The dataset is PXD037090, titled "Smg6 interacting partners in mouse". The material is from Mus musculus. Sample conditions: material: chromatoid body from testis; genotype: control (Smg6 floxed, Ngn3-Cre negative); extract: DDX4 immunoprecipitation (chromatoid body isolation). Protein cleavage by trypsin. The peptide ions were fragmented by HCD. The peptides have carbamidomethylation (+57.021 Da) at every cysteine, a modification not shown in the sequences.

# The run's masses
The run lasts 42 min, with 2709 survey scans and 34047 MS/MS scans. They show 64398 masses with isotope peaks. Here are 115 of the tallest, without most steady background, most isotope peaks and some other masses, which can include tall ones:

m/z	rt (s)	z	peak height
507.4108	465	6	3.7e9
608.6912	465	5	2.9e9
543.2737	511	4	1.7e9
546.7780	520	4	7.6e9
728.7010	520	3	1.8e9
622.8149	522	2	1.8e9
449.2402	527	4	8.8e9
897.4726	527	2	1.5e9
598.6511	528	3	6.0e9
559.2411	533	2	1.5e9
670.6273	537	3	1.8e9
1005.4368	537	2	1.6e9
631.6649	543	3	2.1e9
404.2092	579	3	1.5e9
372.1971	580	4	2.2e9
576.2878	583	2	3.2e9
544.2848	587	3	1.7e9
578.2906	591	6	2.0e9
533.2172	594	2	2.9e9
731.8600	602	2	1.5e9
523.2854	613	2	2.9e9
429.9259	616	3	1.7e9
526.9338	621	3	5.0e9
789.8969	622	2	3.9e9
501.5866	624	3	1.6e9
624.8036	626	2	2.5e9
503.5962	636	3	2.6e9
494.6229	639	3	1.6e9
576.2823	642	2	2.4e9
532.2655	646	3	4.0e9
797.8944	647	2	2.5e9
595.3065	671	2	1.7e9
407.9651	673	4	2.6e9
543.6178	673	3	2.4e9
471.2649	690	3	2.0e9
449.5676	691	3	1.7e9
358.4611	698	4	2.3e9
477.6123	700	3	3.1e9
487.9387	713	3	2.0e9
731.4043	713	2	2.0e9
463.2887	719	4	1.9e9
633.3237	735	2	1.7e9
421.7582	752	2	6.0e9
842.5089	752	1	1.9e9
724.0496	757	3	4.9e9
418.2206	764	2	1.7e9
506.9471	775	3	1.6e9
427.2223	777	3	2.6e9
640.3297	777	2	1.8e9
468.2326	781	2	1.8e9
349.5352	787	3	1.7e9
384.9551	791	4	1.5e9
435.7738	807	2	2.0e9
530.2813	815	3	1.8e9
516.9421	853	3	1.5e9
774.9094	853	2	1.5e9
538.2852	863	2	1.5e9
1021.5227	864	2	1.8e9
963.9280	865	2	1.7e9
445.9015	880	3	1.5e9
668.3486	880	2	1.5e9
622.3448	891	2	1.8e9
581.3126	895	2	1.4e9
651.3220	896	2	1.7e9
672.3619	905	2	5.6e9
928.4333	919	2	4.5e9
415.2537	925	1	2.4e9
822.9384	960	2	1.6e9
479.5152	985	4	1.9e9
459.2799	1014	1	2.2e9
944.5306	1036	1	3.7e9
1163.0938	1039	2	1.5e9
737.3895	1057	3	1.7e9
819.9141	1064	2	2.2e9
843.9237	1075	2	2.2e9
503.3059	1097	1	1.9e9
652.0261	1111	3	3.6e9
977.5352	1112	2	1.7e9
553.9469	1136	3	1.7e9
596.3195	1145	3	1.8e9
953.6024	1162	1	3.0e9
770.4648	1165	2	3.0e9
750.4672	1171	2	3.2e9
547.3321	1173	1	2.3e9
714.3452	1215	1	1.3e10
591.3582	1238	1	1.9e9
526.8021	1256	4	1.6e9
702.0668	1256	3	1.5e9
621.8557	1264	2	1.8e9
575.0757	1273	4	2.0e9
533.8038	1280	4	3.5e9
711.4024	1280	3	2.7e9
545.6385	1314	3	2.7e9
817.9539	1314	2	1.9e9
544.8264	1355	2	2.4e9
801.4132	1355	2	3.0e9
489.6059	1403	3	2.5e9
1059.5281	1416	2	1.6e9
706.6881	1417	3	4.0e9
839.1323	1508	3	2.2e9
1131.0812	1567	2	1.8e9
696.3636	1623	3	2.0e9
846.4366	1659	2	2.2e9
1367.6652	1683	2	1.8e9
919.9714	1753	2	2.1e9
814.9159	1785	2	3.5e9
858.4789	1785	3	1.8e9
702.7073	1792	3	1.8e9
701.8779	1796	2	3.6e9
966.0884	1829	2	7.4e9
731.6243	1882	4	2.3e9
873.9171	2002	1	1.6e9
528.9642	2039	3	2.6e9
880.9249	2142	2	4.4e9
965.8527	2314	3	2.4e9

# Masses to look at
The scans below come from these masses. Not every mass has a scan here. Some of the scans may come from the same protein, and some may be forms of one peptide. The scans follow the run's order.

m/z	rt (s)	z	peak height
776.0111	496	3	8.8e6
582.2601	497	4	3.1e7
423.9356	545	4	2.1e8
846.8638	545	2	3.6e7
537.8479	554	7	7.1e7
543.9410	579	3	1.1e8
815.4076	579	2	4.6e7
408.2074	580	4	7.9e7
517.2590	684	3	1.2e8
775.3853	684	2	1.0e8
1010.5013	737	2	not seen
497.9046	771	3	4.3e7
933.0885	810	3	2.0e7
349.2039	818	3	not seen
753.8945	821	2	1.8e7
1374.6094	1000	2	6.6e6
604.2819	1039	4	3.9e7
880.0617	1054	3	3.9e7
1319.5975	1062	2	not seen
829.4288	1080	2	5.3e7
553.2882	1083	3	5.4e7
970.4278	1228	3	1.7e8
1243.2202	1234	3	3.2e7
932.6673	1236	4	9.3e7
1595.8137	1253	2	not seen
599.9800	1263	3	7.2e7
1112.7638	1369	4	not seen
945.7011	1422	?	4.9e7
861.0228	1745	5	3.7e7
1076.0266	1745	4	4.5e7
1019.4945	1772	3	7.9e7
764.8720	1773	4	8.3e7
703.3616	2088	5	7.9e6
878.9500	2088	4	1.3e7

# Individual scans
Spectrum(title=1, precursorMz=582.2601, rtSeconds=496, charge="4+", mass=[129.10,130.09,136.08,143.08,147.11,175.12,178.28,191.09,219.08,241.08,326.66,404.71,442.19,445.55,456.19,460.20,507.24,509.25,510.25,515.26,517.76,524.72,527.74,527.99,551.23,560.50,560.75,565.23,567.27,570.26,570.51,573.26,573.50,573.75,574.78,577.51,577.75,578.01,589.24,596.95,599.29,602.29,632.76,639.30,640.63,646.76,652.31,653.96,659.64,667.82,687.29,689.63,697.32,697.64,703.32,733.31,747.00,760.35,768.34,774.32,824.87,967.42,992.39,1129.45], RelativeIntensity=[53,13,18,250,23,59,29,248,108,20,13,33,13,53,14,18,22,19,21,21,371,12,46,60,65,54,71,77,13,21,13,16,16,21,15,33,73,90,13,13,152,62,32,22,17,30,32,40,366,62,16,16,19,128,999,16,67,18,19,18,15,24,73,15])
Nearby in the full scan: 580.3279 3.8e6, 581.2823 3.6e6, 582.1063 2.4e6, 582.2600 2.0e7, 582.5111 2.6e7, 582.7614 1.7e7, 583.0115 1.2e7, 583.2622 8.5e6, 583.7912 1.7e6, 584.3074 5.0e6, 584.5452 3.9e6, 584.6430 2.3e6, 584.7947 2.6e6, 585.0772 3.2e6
Peak labels: y1 +R = 175.12, y5 = 515.26, y6 +H = 652.31, y6++ = 326.66, y7++ +R = 404.71, y9++ +PE = 517.76, y10++ +Y = 599.29, y11++ +H = 667.82, y11+++ = 445.55, y13++ +GQ = 760.35, y13+++ = 507.24, y15+++ +RE = 602.29, y16+++ +D = 640.63, y17+++ +G = 659.64, y18+++ +M = 703.32, y18++++ = 527.74, y19+++ +M = 747.00, y19++++ = 560.50, b2 +SM = 219.08, b9 = 992.39, b10 +H = 1129.45, b10++ = 565.23, b11++ +Y = 646.76, y9-NH3++ = 509.25, a2 = 191.09, precursor-H2O++++ = 577.75, precursor-NH3++++ = 578.01, internal-MGDR = 460.20, imm Y = 136.08, y18++++ iso1 = 527.99, y19++++ iso1 = 560.75
Peptide matches: {"SMMGDREGQHYPERHGGPER": "99%"}
Source protein: Scaffold attachment factor B1 (Safb, D3YXK2)

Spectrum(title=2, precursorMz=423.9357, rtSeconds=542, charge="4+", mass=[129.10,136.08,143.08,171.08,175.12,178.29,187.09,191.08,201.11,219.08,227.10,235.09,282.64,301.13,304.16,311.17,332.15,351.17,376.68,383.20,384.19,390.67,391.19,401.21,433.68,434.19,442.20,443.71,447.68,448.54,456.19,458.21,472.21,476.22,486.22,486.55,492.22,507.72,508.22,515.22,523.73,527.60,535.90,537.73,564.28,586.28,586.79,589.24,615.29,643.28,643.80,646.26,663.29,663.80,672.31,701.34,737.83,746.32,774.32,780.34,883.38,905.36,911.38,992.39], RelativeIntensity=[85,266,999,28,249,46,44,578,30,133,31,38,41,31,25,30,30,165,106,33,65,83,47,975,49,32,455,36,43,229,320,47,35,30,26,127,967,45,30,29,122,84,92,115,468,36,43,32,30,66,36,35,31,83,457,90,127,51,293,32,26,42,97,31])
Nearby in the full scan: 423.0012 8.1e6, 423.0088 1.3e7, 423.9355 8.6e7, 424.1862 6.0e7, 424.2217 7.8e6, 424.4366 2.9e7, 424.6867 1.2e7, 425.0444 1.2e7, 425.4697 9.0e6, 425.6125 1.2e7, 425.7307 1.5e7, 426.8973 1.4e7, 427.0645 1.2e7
Compared with scan 1, this peptide measures about 633.30 Da lighter. The peaks in common include scan 1's b2, b9 and y1. Shifted by that mass, divided by the ion's charge: scan 1's y9++ to 201.11 (y3++ here), y10++ to 282.64 (y4++ here), y11++ to 351.17 (y5++ here), y13++ to 443.71 (y7++ here), y17+++ to 448.54 (y11+++ here).
Peak labels: y1 +R = 175.12, y2 +E = 304.16, y3 +P = 401.21, y3++ = 201.11, y4 +Y = 564.28, y4++ = 282.64, y5 +H = 701.34, y5++ = 351.17, y7++ +GQ = 443.71, y9++ +RE = 586.28, y10++ +D = 643.80, y11++ +G = 672.31, y11+++ = 448.54, y12++ +M = 737.83, y12+++ = 492.22, y13+++ +M = 535.90, b2 +SM = 219.08, b9 = 992.39, y3-H2O = 383.20, y3-NH3 = 384.19, y11-NH3++ = 663.80, a2 = 191.08, internal-PE = 227.10, internal-HY = 301.13, imm Y = 136.08, y9++ iso1 = 586.79
Peptide matches: {"SMMGDREGQHYPER": "99%"}
Source protein: Scaffold attachment factor B1 (Safb, D3YXK2)

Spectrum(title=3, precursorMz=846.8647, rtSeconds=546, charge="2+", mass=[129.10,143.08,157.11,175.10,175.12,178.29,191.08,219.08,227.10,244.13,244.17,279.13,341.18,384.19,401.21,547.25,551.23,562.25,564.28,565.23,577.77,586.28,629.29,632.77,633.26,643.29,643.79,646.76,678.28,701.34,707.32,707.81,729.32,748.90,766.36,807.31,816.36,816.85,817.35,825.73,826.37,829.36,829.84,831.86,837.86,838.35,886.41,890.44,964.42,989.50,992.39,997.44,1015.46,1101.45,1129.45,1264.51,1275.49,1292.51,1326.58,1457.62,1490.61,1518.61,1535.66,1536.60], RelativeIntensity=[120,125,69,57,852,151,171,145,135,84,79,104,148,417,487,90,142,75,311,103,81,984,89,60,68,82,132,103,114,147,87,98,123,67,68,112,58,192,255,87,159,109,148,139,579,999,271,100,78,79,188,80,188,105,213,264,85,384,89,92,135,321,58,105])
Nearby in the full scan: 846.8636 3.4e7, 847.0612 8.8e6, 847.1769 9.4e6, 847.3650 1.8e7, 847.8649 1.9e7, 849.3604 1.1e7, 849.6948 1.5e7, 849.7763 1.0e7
The same neutral mass as scan 2, in a different charge state and at about the same time. Shared peaks include scan 2's b2, b9, y1, y3, y4, y5 and y9++.
Peak labels: y1 +R = 175.12, y3 +PE = 401.21, y4 +Y = 564.28, y5 +H = 701.34, y7 +GQ = 886.41, y8 +E = 1015.46, y9++ +R = 586.28, b2 +SM = 219.08, b6 = 678.28, b7 +E = 807.31, b9 +GQ = 992.39, b10 +H = 1129.45, b10++ = 565.23, b11 +Y = 1292.51, b11++ = 646.76, b13 +PE = 1518.61, y1-H2O = 157.11, y3-NH3 = 384.19, y4-NH3 = 547.25, y8-H2O = 997.44, y9-NH3++ = 577.77, y11-NH3 = 1326.58, y12-NH3 = 1457.62, y12-NH3++ = 729.32, b11-NH3 = 1275.49, a2 = 191.08, a10 = 1101.45, a13 = 1490.61, precursor-H2O++ = 837.86, precursor-NH3++ = 838.35, internal-PE = 227.10
Peptide matches: {"SMMGDREGQHYPER": "99%"}
Source protein: Scaffold attachment factor B1 (Safb, D3YXK2)

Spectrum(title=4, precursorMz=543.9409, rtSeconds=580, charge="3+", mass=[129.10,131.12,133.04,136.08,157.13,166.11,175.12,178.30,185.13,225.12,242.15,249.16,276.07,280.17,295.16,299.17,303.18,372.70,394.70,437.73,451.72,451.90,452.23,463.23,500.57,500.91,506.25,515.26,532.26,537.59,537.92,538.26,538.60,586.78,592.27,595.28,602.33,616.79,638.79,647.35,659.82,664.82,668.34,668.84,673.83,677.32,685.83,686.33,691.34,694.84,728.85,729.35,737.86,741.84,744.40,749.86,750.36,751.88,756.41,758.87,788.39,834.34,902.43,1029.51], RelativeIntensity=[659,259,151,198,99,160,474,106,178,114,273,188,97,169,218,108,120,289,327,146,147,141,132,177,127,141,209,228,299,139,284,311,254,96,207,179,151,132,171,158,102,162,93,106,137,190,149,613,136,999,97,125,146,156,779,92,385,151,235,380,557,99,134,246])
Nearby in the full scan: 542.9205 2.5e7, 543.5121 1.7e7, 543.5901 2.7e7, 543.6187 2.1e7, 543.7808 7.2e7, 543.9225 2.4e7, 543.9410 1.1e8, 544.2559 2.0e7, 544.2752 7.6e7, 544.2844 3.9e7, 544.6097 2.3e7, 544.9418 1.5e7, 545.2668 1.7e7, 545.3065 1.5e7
Peak labels: y1 +R = 175.12, y4++ +ERE = 295.16, y6++ +RE = 437.73, y10++ = 694.84, y11++ +Q = 758.87, y11+++ = 506.25, b2 +LQ = 242.15, y8-NH3++ = 586.78, y10-H2O++ = 685.83, y10-NH3++ = 686.33, y11-H2O++ = 749.86, y11-NH3++ = 750.36, b2-NH3 = 225.12
Peptide matches: {"LQAQWEREERER": "99%"}
Source protein: Scaffold attachment factor B1 (Safb, D3YXK2)
Likely co-fragmented peptide: KLISCPGMPSKEQR, 3+, precursor 544.28. Ions: y2 = 303.18, b5 = 602.33, y5 = 647.35, y6 = 744.40, b7 = 756.41, y9 = 1029.51

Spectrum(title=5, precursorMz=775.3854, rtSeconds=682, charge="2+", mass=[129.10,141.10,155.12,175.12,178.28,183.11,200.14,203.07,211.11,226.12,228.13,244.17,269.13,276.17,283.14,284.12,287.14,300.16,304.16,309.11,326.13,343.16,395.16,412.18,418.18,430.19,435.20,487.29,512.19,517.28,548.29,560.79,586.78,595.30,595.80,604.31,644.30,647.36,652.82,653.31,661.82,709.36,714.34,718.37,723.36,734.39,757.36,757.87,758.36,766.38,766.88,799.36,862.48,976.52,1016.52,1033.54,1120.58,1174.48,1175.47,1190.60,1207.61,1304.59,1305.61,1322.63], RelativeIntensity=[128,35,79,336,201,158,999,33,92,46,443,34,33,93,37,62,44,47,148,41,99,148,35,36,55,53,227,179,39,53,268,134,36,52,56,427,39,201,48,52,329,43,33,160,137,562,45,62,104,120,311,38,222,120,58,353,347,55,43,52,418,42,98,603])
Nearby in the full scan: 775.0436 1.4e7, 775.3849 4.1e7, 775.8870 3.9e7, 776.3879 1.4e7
Peak labels: y1 +R = 175.12, y2 +E = 304.16, y3 +M = 435.20, y4 +L = 548.29, y5 +V = 647.36, y6 +S = 734.39, y7 +K = 862.48, y8 +N = 976.52, y9 +G = 1033.54, y9++ = 517.28, y10 +S = 1120.58, y10++ = 560.79, y11 +S = 1207.61, y11++ = 604.31, y12 +D = 1322.63, y12++ = 661.82, y13++ +L = 718.37, b2 +NL = 228.13, b3 +D = 343.16, b4 +S = 430.19, y2-NH3 = 287.14, y3-NH3 = 418.18, y9-NH3 = 1016.52, y11-H2O++ = 595.30, y11-NH3++ = 595.80, y12-NH3 = 1305.61, y12-H2O++ = 652.82, y12-NH3++ = 653.31, y13-H2O++ = 709.36, b2-NH3 = 211.11, b3-NH3 = 326.13, b4-H2O = 412.18, b8-NH3 = 799.36, a2 = 200.14, precursor-H2O++ = 766.38, precursor-NH3++ = 766.88, internal-DS = 203.07
Peptide matches: {"NLDSSGNKSVLMER": "99%"}
Source protein: Scaffold attachment factor B1 (Safb, D3YXK2)

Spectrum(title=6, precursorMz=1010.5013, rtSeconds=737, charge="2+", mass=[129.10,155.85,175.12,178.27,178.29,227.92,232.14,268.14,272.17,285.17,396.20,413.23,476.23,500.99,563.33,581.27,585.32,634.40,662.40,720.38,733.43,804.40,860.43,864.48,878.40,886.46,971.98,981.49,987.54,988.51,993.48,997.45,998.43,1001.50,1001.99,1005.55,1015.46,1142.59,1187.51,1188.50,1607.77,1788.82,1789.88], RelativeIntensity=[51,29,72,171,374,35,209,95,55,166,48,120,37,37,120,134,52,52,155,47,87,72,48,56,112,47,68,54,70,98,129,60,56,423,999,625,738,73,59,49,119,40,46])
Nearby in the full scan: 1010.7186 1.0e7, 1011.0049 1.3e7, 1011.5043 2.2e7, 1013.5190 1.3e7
Peak labels: y1 +R = 175.12, y2 +G = 232.14, y5 +YGE = 581.27, y8 +PAE = 878.40, y9 +H = 1015.46, y11 +GD = 1187.51, y15 = 1607.77, y15++ = 804.40, b2 +QR = 285.17, b3 +Q = 413.23, b9 = 1005.55, b13++ = 720.38, y9-H2O = 997.45, y9-NH3 = 998.43, b2-NH3 = 268.14, b3-NH3 = 396.20, b9-H2O = 987.54, b9-NH3 = 988.51, precursor-H2O++ = 1001.50, precursor-NH3++ = 1001.99
Peptide matches: {"QRQPPLLGDHPAEYGEGR": "90%"}
Source protein: a variant or close relative of Heterogeneous nuclear ribonucleoprotein L (Hnrnpl, Q8R081)

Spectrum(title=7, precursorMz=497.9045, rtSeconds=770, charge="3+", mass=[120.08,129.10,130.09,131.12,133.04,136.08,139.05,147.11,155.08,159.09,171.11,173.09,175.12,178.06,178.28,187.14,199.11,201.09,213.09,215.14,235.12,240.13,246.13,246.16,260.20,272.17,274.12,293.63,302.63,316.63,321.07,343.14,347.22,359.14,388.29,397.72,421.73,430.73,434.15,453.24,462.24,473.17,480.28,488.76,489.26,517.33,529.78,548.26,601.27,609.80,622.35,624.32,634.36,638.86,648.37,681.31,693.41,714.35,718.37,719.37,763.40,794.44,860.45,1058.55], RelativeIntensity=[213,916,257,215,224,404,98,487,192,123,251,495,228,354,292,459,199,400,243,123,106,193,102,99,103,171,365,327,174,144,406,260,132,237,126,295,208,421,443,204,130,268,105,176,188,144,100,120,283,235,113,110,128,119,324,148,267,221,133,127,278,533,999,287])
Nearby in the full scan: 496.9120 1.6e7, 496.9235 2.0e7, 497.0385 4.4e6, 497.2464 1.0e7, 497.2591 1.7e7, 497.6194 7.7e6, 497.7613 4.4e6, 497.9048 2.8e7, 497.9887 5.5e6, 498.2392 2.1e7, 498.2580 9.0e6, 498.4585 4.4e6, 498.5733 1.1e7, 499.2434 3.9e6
Peak labels: y1 +K = 147.11, y2 +I = 260.20, y3 +K = 388.29, y4 +E = 517.33, y6 +DM = 763.40, y7 +P = 860.45, y7++ = 430.73, y9 +PT = 1058.55, y9++ = 529.78, y10++ +C = 609.80, b2 +IC = 274.12, b3 +C = 434.15, y1-H2O = 129.10, y1-NH3 = 130.09, y7-H2O++ = 421.73, a2 = 246.13, internal-CPT = 359.14, internal-PDME = 473.17, internal-PDMEKI = 714.35, imm C(cam) = 133.04
Peptide matches: {"ICCPTPDMEKIK": "99%"}
Source protein: Zona pellucida sperm-binding protein 3 receptor (Zp3r, Q60736)

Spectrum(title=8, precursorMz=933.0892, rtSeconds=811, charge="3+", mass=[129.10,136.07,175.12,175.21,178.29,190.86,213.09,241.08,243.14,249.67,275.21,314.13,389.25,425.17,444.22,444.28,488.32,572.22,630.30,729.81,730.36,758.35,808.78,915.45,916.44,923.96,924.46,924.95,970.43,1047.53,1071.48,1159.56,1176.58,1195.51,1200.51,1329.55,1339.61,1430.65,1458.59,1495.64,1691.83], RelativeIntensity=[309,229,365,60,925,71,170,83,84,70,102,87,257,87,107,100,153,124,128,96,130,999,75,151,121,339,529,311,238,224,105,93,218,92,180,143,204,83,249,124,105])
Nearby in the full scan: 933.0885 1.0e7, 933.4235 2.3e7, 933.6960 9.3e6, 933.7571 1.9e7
Peak labels: y2 +KK = 275.21, y3 +N = 389.25, y4 +V = 488.32, y10 = 1047.53, y11 +E = 1176.58, b4 = 444.22, b5 +W = 630.30, b6 +Q = 758.35, b8 +PD = 970.43, b9 +T = 1071.48, b10 +E = 1200.51, b11 +E = 1329.55, b12 +E = 1458.59, b12++ = 729.81, y1-H2O = 129.10, y11-NH3 = 1159.56, a6 = 730.36, internal-PD = 213.09, internal-NK = 243.14, internal-PDT = 314.13, internal-PDTEE = 572.22, imm Y = 136.07
Peptide matches: {"ASERWQPDTEEEYEDSSGNVVNKK": "99%"}
Source protein: Splicing factor 3A subunit 3 (Sf3a3, Q9D554)

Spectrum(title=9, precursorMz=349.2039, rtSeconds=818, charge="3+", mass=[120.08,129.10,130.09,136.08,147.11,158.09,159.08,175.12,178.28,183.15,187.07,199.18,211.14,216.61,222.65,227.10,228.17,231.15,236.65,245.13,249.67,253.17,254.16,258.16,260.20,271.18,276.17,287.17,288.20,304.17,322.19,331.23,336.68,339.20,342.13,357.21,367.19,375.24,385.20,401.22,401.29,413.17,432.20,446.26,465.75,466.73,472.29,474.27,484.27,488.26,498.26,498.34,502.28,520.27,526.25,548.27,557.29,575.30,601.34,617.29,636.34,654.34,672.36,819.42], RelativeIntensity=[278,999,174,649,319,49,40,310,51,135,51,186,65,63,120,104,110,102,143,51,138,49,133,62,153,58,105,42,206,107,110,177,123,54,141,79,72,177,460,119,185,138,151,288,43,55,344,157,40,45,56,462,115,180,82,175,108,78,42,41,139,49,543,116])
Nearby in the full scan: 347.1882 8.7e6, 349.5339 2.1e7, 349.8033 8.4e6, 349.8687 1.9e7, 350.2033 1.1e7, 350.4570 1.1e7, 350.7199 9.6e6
Peak labels: y1 +R = 175.12, y2 +L = 288.20, y3 +I = 401.29, y4 +P = 498.34, y4++ = 249.67, b2 +RP = 254.16, b3 +M = 385.20, b4 +Y = 548.27, y1-NH3 = 158.09, y2-NH3 = 271.18, b3-H2O = 367.19, a3 = 357.21, a4 = 520.27, imm Y = 136.08
Peptide matches: {"RPMYPILR": "99%"}
Source protein: Ubiquitin conjugation factor E4 A (Ube4a, E9Q735)
Likely co-fragmented peptide: VKFPEDALK, 3+, precursor 349.53. Ions: y1 = 147.11, b2 = 228.17, y2 = 260.20, y3 = 331.23, b3 = 375.24, y4 = 446.26, y5 = 575.30, y6 = 672.36, y7 = 819.42

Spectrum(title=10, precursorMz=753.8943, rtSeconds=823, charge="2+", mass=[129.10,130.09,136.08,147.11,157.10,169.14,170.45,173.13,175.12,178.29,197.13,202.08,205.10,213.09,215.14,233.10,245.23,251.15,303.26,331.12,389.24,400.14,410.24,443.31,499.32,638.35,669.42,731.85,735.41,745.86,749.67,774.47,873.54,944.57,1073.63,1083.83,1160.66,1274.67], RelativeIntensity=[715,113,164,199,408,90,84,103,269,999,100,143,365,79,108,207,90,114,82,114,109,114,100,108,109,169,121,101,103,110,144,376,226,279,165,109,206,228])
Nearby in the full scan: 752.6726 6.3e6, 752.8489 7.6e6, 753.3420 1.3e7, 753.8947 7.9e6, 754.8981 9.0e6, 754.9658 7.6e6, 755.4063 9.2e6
Peak labels: y1 +K = 147.11, y3 +IE = 389.24, y7 = 774.47, y8 +V = 873.54, y9 +A = 944.57, y10 +E = 1073.63, y11 +S = 1160.66, y12 +N = 1274.67, b2 +TM = 233.10, y1-H2O = 129.10, y1-NH3 = 130.09, y4-H2O = 499.32, y6-H2O = 669.42, a2 = 205.10, internal-NSE = 331.12
Peptide matches: {"TMNSEAVSGLKIEK": "99%"}
Source protein: Tudor domain-containing protein 3 (Tdrd3, Q91W18)

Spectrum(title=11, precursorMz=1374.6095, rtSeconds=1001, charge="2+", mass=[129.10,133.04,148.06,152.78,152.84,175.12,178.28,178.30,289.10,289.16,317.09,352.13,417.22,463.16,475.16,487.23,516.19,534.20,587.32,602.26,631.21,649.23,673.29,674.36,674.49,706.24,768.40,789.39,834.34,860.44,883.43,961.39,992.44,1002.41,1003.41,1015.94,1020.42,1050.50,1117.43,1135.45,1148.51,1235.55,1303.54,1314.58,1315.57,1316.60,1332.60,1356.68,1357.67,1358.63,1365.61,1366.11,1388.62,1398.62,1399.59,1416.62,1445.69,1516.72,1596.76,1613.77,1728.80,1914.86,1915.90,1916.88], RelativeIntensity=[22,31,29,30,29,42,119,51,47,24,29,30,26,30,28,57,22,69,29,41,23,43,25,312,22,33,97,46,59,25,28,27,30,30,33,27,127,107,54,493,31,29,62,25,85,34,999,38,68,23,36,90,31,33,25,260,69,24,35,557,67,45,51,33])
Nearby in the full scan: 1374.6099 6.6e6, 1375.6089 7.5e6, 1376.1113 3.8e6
Peak labels: y1 +R = 175.12, y2 +N = 289.16, y3 +Q = 417.22, y5 +GL = 587.32, y6 +S = 674.36, y7 +D = 789.39, y10 +CQA = 1148.51, y11 +S = 1235.55, y12 +P = 1332.60, y13 +I = 1445.69, y14 +A = 1516.72, y15 +P = 1613.77, y16 +D = 1728.80, y17 +W = 1914.86, y19++ +GK = 1050.50, b4 = 463.16, b5 +A = 534.20, b6 +D = 649.23, b7 +G = 706.24, b8 +K = 834.34, b9 +W = 1020.42, b10 +D = 1135.45, b12 +PA = 1303.54, b13 +I = 1416.62, y12-H2O = 1314.58, y12-NH3 = 1315.57, y15-NH3 = 1596.76, b3-H2O = 317.09, b5-H2O = 516.19, b6-H2O = 631.21, b9-H2O = 1002.41, b10-H2O = 1117.43, b13-H2O = 1398.62, b13-NH3 = 1399.59, a13 = 1388.62, precursor-H2O++ = 1365.61, precursor-NH3++ = 1366.11, internal-CQ = 289.10, internal-CQAD = 475.16, internal-DGKW = 487.23, imm C(cam) = 133.04, b9-H2O iso1 = 1003.41
Peptide matches: {"SSCQADGKWDPAIPSCQADSGLQNR": "99%"}
Source protein: Zona pellucida sperm-binding protein 3 receptor (Zp3r, Q60736)

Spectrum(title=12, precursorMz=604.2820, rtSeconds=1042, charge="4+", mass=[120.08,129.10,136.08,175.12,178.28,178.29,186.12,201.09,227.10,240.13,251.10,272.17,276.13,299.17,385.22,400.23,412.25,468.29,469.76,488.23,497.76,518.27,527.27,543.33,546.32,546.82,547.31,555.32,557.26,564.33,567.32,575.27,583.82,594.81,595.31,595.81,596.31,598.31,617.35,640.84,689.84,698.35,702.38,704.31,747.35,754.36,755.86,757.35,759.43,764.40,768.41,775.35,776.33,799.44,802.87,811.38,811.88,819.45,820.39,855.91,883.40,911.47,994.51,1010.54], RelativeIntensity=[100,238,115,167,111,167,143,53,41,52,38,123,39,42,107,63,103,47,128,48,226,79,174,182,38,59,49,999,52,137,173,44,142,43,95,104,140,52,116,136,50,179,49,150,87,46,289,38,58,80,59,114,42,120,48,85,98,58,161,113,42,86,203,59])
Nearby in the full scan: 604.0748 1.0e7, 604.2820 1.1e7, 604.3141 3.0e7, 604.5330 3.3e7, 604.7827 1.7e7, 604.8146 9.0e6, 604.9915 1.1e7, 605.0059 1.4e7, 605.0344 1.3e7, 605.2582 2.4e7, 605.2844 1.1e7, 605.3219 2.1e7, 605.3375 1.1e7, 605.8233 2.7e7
Peak labels: y1 +R = 175.12, y6++ = 412.25, y7++ +D = 469.76, y8++ +D = 527.27, y9++ +L = 583.82, y10++ +N = 640.84, y11++ +D = 698.35, y12++ +D = 755.86, y13++ +E = 820.39, y14++ +A = 855.91, b4 = 488.23, b5 +S = 575.27, b6 +E = 704.31, b7 +A = 775.35, y4-NH3 = 564.33, y8-H2O++ = 518.27, y11-NH3++ = 689.84, y12-NH3++ = 747.35, y13-H2O++ = 811.38, y13-NH3++ = 811.88, b2-H2O = 240.13, b5-H2O = 557.26
Peptide matches: {"KETESEAEDDNLDDLERHLR": "99%"}
Source protein: Serine/arginine repetitive matrix protein 1 (Srrm1, Q52KI8)

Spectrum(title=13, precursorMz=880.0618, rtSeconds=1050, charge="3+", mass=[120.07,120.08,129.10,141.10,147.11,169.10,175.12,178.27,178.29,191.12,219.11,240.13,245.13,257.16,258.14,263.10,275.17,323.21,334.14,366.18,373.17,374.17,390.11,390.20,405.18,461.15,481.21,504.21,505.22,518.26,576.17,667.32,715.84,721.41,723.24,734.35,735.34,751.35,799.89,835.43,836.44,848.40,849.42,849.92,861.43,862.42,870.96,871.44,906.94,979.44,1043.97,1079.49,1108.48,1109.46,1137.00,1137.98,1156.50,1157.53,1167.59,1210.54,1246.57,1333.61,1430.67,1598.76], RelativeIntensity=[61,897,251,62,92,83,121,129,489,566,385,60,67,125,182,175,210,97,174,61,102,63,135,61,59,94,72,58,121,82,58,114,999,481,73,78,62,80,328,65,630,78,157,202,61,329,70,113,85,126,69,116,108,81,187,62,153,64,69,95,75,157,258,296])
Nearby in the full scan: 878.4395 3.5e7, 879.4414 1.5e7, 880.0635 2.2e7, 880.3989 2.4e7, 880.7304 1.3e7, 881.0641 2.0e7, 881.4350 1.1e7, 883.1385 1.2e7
Peak labels: y1 +K = 147.11, y2 +Q = 275.17, y3 +D = 390.20, y5 +GA = 518.26, y10 = 979.44, y11 +E = 1108.48, y13 +PK = 1333.61, y13++ = 667.32, y14 +P = 1430.67, y14++ = 715.84, y15++ +A = 751.35, y16 +P = 1598.76, y16++ = 799.89, y17++ +V = 849.42, y18++ +D = 906.94, y20++ +CN = 1043.97, y21++ +A = 1079.49, y22++ +D = 1137.00, y23++ +F = 1210.54, b2 +FA = 219.11, b3 +F = 366.18, b4 +D = 481.21, y1-H2O = 129.10, y2-H2O = 257.16, y2-NH3 = 258.14, y3-NH3 = 373.17, a2 = 191.12, internal-PA-CO = 141.10, internal-PA = 169.10, internal-FD = 263.10, internal-PPK = 323.21, internal-AFD = 334.14, internal-CND = 390.11, internal-DACN = 461.15, imm F = 120.08, y17++ iso1 = 849.92
Peptide matches: {"FAFDACNDVPAPPKESSASEGADQK": "99%"}
Source protein: Scaffold attachment factor B1 (Safb, D3YXK2) (or a close relative)

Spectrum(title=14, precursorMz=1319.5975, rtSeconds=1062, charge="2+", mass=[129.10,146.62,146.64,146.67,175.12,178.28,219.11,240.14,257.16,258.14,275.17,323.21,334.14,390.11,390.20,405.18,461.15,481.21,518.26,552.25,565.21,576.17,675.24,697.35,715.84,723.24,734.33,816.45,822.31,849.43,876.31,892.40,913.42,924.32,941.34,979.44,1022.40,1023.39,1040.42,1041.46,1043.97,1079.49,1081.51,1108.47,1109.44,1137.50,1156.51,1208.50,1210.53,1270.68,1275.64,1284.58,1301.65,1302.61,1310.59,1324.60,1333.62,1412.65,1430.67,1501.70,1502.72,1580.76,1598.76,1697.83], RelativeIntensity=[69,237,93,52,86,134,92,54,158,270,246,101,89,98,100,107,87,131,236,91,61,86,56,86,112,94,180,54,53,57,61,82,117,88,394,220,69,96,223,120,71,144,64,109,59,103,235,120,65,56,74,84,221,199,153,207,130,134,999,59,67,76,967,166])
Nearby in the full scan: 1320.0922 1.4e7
Same neutral mass as scan 13, at another charge and at about the same time. The peaks in common include scan 13's y13, y14, y14++, y16, y17++, y20++, y21++ and y23++.
Peak labels: y2 +QK = 275.17, y3 +D = 390.20, y5 +GA = 518.26, y7 +SE = 734.33, y9 +SA = 892.40, y10 +S = 979.44, y11 +E = 1108.47, y13 +PK = 1333.62, y14 +P = 1430.67, y14++ = 715.84, y15 +A = 1501.70, y16 +P = 1598.76, y17 +V = 1697.83, y17++ = 849.43, y20++ +CND = 1043.97, y21++ +A = 1079.49, y23++ +FD = 1210.53, b2 +FA = 219.11, b4 +FD = 481.21, b5 +A = 552.25, b8 +CND = 941.34, b9 +V = 1040.42, b11 +PA = 1208.50, y1-H2O = 129.10, y2-H2O = 257.16, y2-NH3 = 258.14, y14-H2O = 1412.65, y16-H2O = 1580.76, b8-NH3 = 924.32, b9-H2O = 1022.40, b9-NH3 = 1023.39, precursor-H2O++ = 1310.59, internal-PPK = 323.21, internal-AFD = 334.14, internal-CND = 390.11, internal-AFDA = 405.18, internal-DACN = 461.15, y15 iso1 = 1502.72
Peptide matches: {"FAFDACNDVPAPPKESSASEGADQK": "90%"}
Source protein: Scaffold attachment factor B1 (Safb, D3YXK2) (or a close relative)

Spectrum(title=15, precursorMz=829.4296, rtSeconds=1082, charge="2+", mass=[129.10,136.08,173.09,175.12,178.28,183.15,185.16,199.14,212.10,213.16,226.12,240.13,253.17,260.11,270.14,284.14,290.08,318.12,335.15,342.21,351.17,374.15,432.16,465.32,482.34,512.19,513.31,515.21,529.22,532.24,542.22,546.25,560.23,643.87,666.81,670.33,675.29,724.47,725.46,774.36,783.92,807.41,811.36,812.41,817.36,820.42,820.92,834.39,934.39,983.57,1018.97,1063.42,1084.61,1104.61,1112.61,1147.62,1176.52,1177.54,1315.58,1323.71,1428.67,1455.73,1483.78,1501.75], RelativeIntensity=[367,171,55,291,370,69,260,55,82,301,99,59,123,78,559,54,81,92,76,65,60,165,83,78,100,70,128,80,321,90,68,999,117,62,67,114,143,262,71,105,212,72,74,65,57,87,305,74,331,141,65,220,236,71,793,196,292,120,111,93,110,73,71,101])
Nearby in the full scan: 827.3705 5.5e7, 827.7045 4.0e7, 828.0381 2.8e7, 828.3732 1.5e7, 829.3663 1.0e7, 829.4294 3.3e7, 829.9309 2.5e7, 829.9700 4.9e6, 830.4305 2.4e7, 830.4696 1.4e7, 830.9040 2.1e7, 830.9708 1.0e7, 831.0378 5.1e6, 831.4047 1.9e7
Peak labels: y1 +R = 175.12, y2 +C = 335.15, y4 +PN = 546.25, y5 +E = 675.29, y6 +V = 774.36, y7 +C = 934.39, y8 +E = 1063.42, y9 +L = 1176.52, y10++ +R = 666.81, b2 +IV = 213.16, b4 +LR = 482.34, b6 +LE = 724.47, b8 +CV = 983.57, b9 +E = 1112.61, b11 +PN = 1323.71, y2-NH3 = 318.12, y3-NH3 = 432.16, y4-NH3 = 529.22, y10-NH3 = 1315.58, y11-NH3 = 1428.67, b4-NH3 = 465.32, a2 = 185.16, a9 = 1084.61, precursor-H2O++ = 820.42, precursor-NH3++ = 820.92, internal-PN = 212.10, internal-CV = 260.11, internal-EC = 290.08
Peptide matches: {"IVLRLECVEPNCR": "99%"}
Source protein: Large ribosomal subunit protein eL42 (Rpl36a, P83882)

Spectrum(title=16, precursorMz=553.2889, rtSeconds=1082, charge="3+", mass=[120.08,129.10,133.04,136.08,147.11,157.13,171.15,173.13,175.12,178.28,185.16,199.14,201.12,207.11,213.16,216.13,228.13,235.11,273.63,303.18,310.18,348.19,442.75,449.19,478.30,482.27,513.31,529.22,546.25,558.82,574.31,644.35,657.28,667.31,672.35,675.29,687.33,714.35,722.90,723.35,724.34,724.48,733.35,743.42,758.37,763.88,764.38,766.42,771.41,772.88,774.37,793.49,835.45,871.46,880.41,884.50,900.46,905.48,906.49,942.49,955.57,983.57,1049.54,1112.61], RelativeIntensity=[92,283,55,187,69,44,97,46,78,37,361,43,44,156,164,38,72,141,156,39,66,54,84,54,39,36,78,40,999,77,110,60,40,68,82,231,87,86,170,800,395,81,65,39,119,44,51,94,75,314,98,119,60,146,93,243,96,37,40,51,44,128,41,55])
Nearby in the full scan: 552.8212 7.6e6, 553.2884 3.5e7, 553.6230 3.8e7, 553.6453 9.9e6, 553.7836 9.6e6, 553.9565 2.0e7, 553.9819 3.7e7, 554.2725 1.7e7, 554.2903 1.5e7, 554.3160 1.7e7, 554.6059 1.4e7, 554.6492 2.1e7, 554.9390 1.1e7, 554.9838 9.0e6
Same neutral mass as scan 15, at another charge and at about the same time. The peaks in common include scan 15's b2, b6, b8, b9, y1, y4, y5 and y6.
Peak labels: y1 +R = 175.12, y3 +NC = 449.19, y4 +P = 546.25, y4++ = 273.63, y5 +E = 675.29, y6 +V = 774.37, y11++ = 723.35, y12++ +V = 772.88, b2 +IV = 213.16, b6 = 724.48, b7 +C = 884.50, b7++ = 442.75, b8 +V = 983.57, b9 +E = 1112.61, y4-NH3 = 529.22, y5-H2O = 657.28, y11-H2O++ = 714.35, y12-H2O++ = 763.88, y12-NH3++ = 764.38, a2 = 185.16, imm C(cam) = 133.04
Peptide matches: {"IVLRLECVEPNCR": "99%"}
Source protein: Large ribosomal subunit protein eL42 (Rpl36a, P83882)

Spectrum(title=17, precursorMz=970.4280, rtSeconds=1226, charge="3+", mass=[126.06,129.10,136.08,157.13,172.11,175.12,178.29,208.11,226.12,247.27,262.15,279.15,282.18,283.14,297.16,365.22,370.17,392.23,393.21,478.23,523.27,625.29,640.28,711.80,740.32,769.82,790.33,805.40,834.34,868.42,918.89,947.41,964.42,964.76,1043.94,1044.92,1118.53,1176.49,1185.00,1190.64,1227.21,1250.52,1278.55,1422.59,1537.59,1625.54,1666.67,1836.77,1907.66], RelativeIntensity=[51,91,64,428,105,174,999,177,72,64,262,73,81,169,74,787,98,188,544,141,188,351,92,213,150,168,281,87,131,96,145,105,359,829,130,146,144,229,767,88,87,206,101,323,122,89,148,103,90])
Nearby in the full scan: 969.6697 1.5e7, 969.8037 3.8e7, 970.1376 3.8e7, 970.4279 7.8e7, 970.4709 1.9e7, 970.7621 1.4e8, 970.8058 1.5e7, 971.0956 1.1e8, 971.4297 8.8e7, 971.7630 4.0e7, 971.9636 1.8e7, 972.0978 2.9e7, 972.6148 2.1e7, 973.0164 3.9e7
Peak labels: y1 +R = 175.12, y2 +S = 262.15, y4 +SE = 478.23, y5 +F = 625.29, y6 +D = 740.32, y7 +K = 868.42, y9 +SY = 1118.53, y10 +C = 1278.55, y12 +GS = 1422.59, y12++ = 711.80, y14 +ED = 1666.67, y16 +GL = 1836.77, y16++ = 918.89, y18++ +SY = 1043.94, y21++ +PGQ = 1185.00, y22++ +M = 1250.52, b2 +QP = 226.12, b3 +A = 297.16, y21-NH3++ = 1176.49, b2-H2O = 208.11, b3-H2O = 279.15, b4-H2O = 392.23, b4-NH3 = 393.21, b5-H2O = 523.27, b8-H2O = 805.40, precursor-H2O+++ = 964.42, precursor-NH3+++ = 964.76, internal-PAI = 282.18, internal-PGQ = 283.14, internal-PGQS = 370.17, imm Y = 136.08
Peptide matches: {"QPAIMPGQSYGLEDGSCSYKDFSESR": "99%"}
Source protein: Heterogeneous nuclear ribonucleoprotein L (Hnrnpl, Q8R081)

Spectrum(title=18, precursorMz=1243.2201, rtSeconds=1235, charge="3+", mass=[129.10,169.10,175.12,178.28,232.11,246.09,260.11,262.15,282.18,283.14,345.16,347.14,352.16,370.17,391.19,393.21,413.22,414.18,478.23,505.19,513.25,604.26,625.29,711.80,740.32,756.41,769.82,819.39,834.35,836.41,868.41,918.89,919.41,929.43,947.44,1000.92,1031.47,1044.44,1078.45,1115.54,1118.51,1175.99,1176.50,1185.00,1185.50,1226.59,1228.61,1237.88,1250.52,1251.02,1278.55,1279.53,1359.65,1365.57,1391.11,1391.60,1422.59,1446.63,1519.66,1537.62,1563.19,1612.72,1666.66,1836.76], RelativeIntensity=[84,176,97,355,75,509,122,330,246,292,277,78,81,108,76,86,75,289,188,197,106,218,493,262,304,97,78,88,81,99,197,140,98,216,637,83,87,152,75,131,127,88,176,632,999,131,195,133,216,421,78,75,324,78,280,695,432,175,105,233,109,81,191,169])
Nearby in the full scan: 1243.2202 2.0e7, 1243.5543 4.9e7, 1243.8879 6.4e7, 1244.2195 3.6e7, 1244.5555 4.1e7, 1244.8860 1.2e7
Against scan 17, this peptide measures about 818.38 Da heavier. The peaks in common include scan 17's y10, y12, y12++, y14, y16, y16++, y21++ and y22++. Moved by the same mass: that scan's b3 to 1115.54 (b10 here).
Peak labels: y1 +R = 175.12, y2 +S = 262.15, y3 +E = 391.19, y4 +S = 478.23, y5 +F = 625.29, y6 +D = 740.32, y7 +K = 868.41, y8 +Y = 1031.47, y9 +S = 1118.51, y10 +C = 1278.55, y11 +S = 1365.57, y12 +G = 1422.59, y12++ = 711.80, y13 +D = 1537.62, y14 +E = 1666.66, y16 +GL = 1836.76, y16++ = 918.89, y21++ = 1185.00, y22++ +M = 1250.52, y25++ +PAI = 1391.11, b2 +MN = 246.09, b3 +V = 345.16, b4 +C = 505.19, b5 +V = 604.26, b7 +SK = 819.39, b8 +Q = 947.44, b10 +PA = 1115.54, b11 +I = 1228.61, b12 +M = 1359.65, y21-H2O++ = 1175.99, y21-NH3++ = 1176.50, y26-NH3++ = 1446.63, b8-H2O = 929.43, internal-PA = 169.10, internal-VC-CO = 232.11, internal-VC = 260.11, internal-PAI = 282.18, internal-PGQ = 283.14, internal-PGQS = 370.17, internal-PAIM = 413.22, internal-MPGQ = 414.18, y21++ iso1 = 1185.50, y22++ iso1 = 1251.02, y25++ iso1 = 1391.60
Peptide matches: {"MNVCVSKQPAIMPGQSYGLEDGSCSYKDFSESR": "99%"}
Source protein: Heterogeneous nuclear ribonucleoprotein L (Hnrnpl, Q8R081)

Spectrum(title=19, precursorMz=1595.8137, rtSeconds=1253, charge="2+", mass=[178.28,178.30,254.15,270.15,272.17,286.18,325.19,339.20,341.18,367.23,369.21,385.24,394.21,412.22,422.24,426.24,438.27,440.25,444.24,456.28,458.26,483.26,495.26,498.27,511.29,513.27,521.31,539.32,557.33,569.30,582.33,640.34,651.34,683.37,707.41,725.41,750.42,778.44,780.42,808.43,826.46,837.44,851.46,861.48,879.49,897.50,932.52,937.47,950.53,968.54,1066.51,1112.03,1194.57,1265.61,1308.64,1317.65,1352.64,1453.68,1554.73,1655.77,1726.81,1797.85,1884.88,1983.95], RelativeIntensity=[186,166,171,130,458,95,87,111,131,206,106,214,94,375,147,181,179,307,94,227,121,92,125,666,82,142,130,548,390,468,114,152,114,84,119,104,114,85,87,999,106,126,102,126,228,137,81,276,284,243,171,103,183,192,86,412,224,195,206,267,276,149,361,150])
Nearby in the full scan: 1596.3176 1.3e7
Peak labels: y2 +PR = 272.17, y4 +PE = 498.27, y5 +A = 569.30, y6 +A = 640.34, y8 +PA = 808.43, y9 +E = 937.47, y10 +E = 1066.51, y11 +Q = 1194.57, y12 +A = 1265.61, y13 +S = 1352.64, y14 +T = 1453.68, y15 +T = 1554.73, y16 +T = 1655.77, y17 +A = 1726.81, y18 +A = 1797.85, y19 +S = 1884.88, y20 +V = 1983.95, y23++ +PAA = 1112.03, y28++ = 1317.65, b4 = 385.24, b5 +A = 456.28, b6 +T = 557.33, b8 +PA = 725.41, b9 +T = 826.46, b10 +A = 897.50, b11 +A = 968.54, y28-H2O++ = 1308.64, b3-H2O = 254.15, b4-H2O = 367.23, b5-H2O = 438.27, b6-H2O = 539.32, b8-H2O = 707.41, b10-H2O = 879.49, b11-H2O = 950.53, internal-ATP = 270.15, internal-TIA = 286.18, internal-PAAV = 339.20, internal-ATPA = 341.18, internal-PATAA = 412.22, internal-PAAVS = 426.24
Peptide matches: {"AVTIATPATAAPAAVSAATTTSAQEEPAAAPEPR": "99%"}
Source protein: Serine/arginine repetitive matrix protein 1 (Srrm1, Q52KI8)

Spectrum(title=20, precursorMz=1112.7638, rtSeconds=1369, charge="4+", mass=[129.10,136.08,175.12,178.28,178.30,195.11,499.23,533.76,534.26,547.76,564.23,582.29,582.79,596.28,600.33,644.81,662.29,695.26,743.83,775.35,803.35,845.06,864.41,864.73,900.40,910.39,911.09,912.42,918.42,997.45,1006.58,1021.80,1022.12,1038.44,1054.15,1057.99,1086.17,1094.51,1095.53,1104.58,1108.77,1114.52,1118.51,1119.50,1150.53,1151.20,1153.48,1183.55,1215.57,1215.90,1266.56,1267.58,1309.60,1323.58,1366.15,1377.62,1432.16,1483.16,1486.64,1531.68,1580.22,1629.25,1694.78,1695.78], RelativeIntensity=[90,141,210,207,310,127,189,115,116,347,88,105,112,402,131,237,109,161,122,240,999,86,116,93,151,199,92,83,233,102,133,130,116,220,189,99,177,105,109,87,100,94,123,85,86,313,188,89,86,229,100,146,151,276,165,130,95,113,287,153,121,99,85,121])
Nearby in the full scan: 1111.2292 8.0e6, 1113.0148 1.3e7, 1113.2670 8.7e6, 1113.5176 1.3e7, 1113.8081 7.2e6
Peak labels: y1 +R = 175.12, y4 +NCD = 564.23, y5 +M = 695.26, y7 +SK = 910.39, y8 +Q = 1038.44, y9 +D = 1153.48, y10 +L = 1266.56, y11 +G = 1323.58, y11++ = 662.29, y12 +Y = 1486.64, y12++ = 743.83, y19++ = 1114.52, y22+++ +PHA = 845.06, y24+++ +YG = 918.42, y26++ +PD = 1483.16, y27++ +P = 1531.68, y28++ +P = 1580.22, y29+++ +P = 1086.17, y30+++ +P = 1118.51, y33+++ +PPP = 1215.57, b7 = 803.35, b8 +P = 900.40, b9 +P = 997.45, b9++ = 499.23, b10 +P = 1094.51, b10++ = 547.76, b11++ +P = 596.28, b12++ +P = 644.81, b16 = 1694.78, b25++ = 1309.60, b26++ +L = 1366.15, b26+++ = 911.09, a7 = 775.35, internal-PP = 195.11, imm Y = 136.08, y33+++ iso1 = 1215.90, b16 iso1 = 1695.78
Peptide matches: {"YGPQYGHPPPPPPPPDYGPHADSPVLMVYGLDQSKMNCDR as its M+1 isotope": "99%"}
Source protein: Heterogeneous nuclear ribonucleoprotein L (Hnrnpl, Q8R081)

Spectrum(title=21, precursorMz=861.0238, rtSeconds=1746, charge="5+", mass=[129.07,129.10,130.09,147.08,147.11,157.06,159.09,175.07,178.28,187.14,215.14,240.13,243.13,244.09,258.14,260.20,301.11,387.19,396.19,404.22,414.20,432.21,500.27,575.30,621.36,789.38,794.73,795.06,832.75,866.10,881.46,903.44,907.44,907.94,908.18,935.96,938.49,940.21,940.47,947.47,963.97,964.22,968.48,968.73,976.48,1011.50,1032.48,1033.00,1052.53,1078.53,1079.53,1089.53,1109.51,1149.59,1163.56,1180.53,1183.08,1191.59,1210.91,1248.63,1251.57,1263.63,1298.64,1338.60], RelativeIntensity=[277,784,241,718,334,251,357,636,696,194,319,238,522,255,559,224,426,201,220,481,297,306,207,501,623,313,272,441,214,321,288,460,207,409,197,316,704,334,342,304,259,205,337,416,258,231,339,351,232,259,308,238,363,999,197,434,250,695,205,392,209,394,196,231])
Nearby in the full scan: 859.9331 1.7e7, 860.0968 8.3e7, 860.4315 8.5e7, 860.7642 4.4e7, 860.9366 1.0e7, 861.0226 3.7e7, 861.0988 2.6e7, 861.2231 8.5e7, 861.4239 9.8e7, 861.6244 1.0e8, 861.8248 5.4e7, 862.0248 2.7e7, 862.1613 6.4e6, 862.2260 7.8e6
Peak labels: y1 +K = 147.11, y2 +L = 260.20, y5 +PYT = 621.36, y7 +PY = 881.46, y8 +G = 938.49, y9 +N = 1052.53, y10 +P = 1149.59, y10++ = 575.30, y11 +N = 1263.63, y15++ = 907.44, y17++ +NH = 1033.00, y18++ +L = 1089.53, y20++ +GF = 1191.59, y20+++ = 794.73, y22++ +TL = 1298.64, y22+++ = 866.10, b2 +SS = 175.07, b5 +SGL = 432.21, y1-H2O = 129.10, y1-NH3 = 130.09, y20-NH3++ = 1183.08, b2-H2O = 157.06, b3-H2O = 244.09, b4-H2O = 301.11, b5-H2O = 414.20, a2 = 147.08, a5 = 404.22, internal-TL-CO = 187.14, internal-TL = 215.14, internal-SGL-H2O = 240.13, internal-LE = 243.13, internal-SGL = 258.14, internal-SDAL = 387.19, imm W = 159.09, y20+++ iso1 = 795.06, y15++ iso1 = 907.94
Peptide matches: {"SSSGLLEWDSKSDALETLGFLNHYQMKNPNGPYPYTLK": "90%"}
Source protein: Heterogeneous nuclear ribonucleoprotein L (Hnrnpl, Q8R081)

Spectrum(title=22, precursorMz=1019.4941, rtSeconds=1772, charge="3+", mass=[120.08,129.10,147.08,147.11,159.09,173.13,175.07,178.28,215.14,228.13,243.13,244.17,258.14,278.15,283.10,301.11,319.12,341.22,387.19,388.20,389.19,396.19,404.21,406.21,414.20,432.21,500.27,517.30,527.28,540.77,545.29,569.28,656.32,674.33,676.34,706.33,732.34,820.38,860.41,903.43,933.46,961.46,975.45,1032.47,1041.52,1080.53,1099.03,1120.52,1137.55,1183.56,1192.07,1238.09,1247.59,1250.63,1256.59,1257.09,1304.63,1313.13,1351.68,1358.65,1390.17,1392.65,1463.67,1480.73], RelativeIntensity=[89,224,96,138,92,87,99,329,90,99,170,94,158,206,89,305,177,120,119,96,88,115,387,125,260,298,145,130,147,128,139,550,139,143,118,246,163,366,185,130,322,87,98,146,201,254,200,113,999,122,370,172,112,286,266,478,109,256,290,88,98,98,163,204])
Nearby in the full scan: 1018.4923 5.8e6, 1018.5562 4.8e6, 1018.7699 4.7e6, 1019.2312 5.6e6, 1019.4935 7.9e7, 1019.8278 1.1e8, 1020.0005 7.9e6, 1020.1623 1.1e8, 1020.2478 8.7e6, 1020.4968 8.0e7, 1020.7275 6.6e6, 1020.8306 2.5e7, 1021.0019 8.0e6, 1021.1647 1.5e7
Compared with scan 21, this peptide measures about 1244.62 Da lighter. Shared peaks include scan 21's b2, b5 and y1. Moved by the same mass, divided by the ion's charge: scan 21's y22++ to 676.34 (y11++ here).
Peak labels: y1 +K = 147.11, y2 +M = 278.15, y3 +Q = 406.21, y4 +Y = 569.28, y5 +H = 706.33, y6 +N = 820.38, y7 +L = 933.46, y8 +F = 1080.53, y8++ = 540.77, y9 +G = 1137.55, y10 +L = 1250.63, y11 +T = 1351.68, y11++ = 676.34, y12 +E = 1480.73, y18++ = 1041.52, y19++ +D = 1099.03, y20++ +W = 1192.07, y21++ +E = 1256.59, y22++ +L = 1313.13, b2 +SS = 175.07, b4 +SG = 319.12, b5 +L = 432.21, b6 +L = 545.29, b7 +E = 674.33, b8 +W = 860.41, b9 +D = 975.45, b14 = 1463.67, b14++ = 732.34, b25++ = 1390.17, y1-H2O = 129.10, y3-H2O = 388.20, y3-NH3 = 389.19, y9-NH3 = 1120.52, y20-NH3++ = 1183.56, y21-H2O++ = 1247.59, y22-NH3++ = 1304.63, b4-H2O = 301.11, b5-H2O = 414.20, b6-H2O = 527.28, b7-H2O = 656.32, a2 = 147.08, a5 = 404.21, a6 = 517.30, internal-TL = 215.14, internal-LN = 228.13, internal-LE = 243.13, internal-SGL = 258.14, internal-SDAL = 387.19, imm F = 120.08, imm W = 159.09, y21++ iso1 = 1257.09
Peptide matches: {"SSSGLLEWDSKSDALETLGFLNHYQMK": "99%"}
Source protein: Heterogeneous nuclear ribonucleoprotein L (Hnrnpl, Q8R081)

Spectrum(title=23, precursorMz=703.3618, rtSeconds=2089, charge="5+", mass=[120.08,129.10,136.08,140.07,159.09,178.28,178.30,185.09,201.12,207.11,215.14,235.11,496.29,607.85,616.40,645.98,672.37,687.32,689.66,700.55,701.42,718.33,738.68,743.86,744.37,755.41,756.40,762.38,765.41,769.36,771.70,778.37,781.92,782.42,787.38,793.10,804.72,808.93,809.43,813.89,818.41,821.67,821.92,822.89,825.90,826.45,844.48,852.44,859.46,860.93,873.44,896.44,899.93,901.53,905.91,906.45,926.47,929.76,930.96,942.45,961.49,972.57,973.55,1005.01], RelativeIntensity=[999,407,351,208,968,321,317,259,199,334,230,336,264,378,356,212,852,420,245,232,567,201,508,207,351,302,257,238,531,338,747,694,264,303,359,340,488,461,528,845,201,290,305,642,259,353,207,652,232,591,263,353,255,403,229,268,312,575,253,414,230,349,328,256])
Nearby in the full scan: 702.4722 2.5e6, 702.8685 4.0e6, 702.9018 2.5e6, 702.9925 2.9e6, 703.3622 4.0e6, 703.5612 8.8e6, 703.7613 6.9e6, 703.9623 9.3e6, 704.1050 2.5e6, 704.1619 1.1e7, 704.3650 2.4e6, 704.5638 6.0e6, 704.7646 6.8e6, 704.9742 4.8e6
Peak labels: y6 = 701.42, y8 +SL = 901.53, y9 +A = 972.57, y11++ +EL = 607.85, y12++ +E = 672.37, y13++ +W = 765.41, y14++ +S = 808.93, y15++ +S = 852.44, y17++ +AF = 961.49, y18++ +S = 1005.01, y1-H2O = 129.10, y13-H2O++ = 756.40, b14-H2O++ = 687.32, b15-H2O++ = 743.86, b16-H2O++ = 787.38, b17-H2O++ = 822.89, imm F = 120.08, imm W = 159.09, y14++ iso1 = 809.43
Peptide matches: {"ETSSALTHAGAHLDLSAFSSWEELASLGLDRLK": "90%"}
Source protein: Splicing factor 3A subunit 3 (Sf3a3, Q9D554)

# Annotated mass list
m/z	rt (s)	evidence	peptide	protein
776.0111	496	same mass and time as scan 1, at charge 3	SMMGDREGQHYPERHGGPER	Safb
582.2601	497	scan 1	SMMGDREGQHYPERHGGPER	Safb
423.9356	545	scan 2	SMMGDREGQHYPER	Safb
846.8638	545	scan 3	SMMGDREGQHYPER	Safb
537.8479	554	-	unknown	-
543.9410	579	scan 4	LQAQWEREERER	Safb
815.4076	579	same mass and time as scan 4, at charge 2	LQAQWEREERER	Safb
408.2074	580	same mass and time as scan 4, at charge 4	LQAQWEREERER	Safb
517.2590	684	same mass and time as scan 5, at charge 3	NLDSSGNKSVLMER	Safb
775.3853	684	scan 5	NLDSSGNKSVLMER	Safb
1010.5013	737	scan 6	QRQPPLLGDHPAEYGEGR	a variant or close relative of Hnrnpl
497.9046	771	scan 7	ICCPTPDMEKIK	Zp3r
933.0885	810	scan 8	ASERWQPDTEEEYEDSSGNVVNKK	Sf3a3
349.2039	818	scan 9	RPMYPILR	Ube4a
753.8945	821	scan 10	TMNSEAVSGLKIEK	Tdrd3
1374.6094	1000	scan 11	SSCQADGKWDPAIPSCQADSGLQNR	Zp3r
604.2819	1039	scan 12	KETESEAEDDNLDDLERHLR	Srrm1
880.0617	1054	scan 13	FAFDACNDVPAPPKESSASEGADQK	Safb (or a close relative)
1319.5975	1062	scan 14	FAFDACNDVPAPPKESSASEGADQK	Safb (or a close relative)
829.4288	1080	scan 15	IVLRLECVEPNCR	Rpl36a
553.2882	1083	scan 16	IVLRLECVEPNCR	Rpl36a
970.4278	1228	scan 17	QPAIMPGQSYGLEDGSCSYKDFSESR	Hnrnpl
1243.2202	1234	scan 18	MNVCVSKQPAIMPGQSYGLEDGSCSYKDFSESR	Hnrnpl
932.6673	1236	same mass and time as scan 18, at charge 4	MNVCVSKQPAIMPGQSYGLEDGSCSYKDFSESR	Hnrnpl
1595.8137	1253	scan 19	AVTIATPATAAPAAVSAATTTSAQEEPAAAPEPR	Srrm1
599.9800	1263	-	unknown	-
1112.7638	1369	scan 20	YGPQYGHPPPPPPPPDYGPHADSPVLMVYGLDQSKMNCDR as its M+1 isotope	Hnrnpl
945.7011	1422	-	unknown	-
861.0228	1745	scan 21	SSSGLLEWDSKSDALETLGFLNHYQMKNPNGPYPYTLK	Hnrnpl
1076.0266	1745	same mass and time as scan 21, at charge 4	SSSGLLEWDSKSDALETLGFLNHYQMKNPNGPYPYTLK	Hnrnpl
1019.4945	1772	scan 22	SSSGLLEWDSKSDALETLGFLNHYQMK	Hnrnpl
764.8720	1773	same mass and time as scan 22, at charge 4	SSSGLLEWDSKSDALETLGFLNHYQMK	Hnrnpl
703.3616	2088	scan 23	ETSSALTHAGAHLDLSAFSSWEELASLGLDRLK	Sf3a3
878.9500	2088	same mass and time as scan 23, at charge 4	ETSSALTHAGAHLDLSAFSSWEELASLGLDRLK	Sf3a3

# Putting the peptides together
- Scans 1, 2, 3, 4, 5, 13 and 14: 5 peptides of Scaffold attachment factor B1 (Safb, D3YXK2). These scans cover residues 47-60, 379-403, 654-665 and 792-811 of its 937 residues. 1 of the peptides could also come from a close relative.
- Scans 6, 17, 18, 20, 21 and 22: 6 peptides of Heterogeneous nuclear ribonucleoprotein L (Hnrnpl, Q8R081) or of its close relatives.
- Scans 7 and 11: 2 peptides of Zona pellucida sperm-binding protein 3 receptor (Zp3r, Q60736). These scans cover residues 348-359 and 396-420 of its 579 residues.
- Scans 8 and 23: 2 peptides of Splicing factor 3A subunit 3 (Sf3a3, Q9D554). These scans cover residues 232-264 and 467-490 of its 501 residues.
- Scans 12 and 19: 2 peptides of Serine/arginine repetitive matrix protein 1 (Srrm1, Q52KI8). These scans cover residues 877-930 of its 946 residues.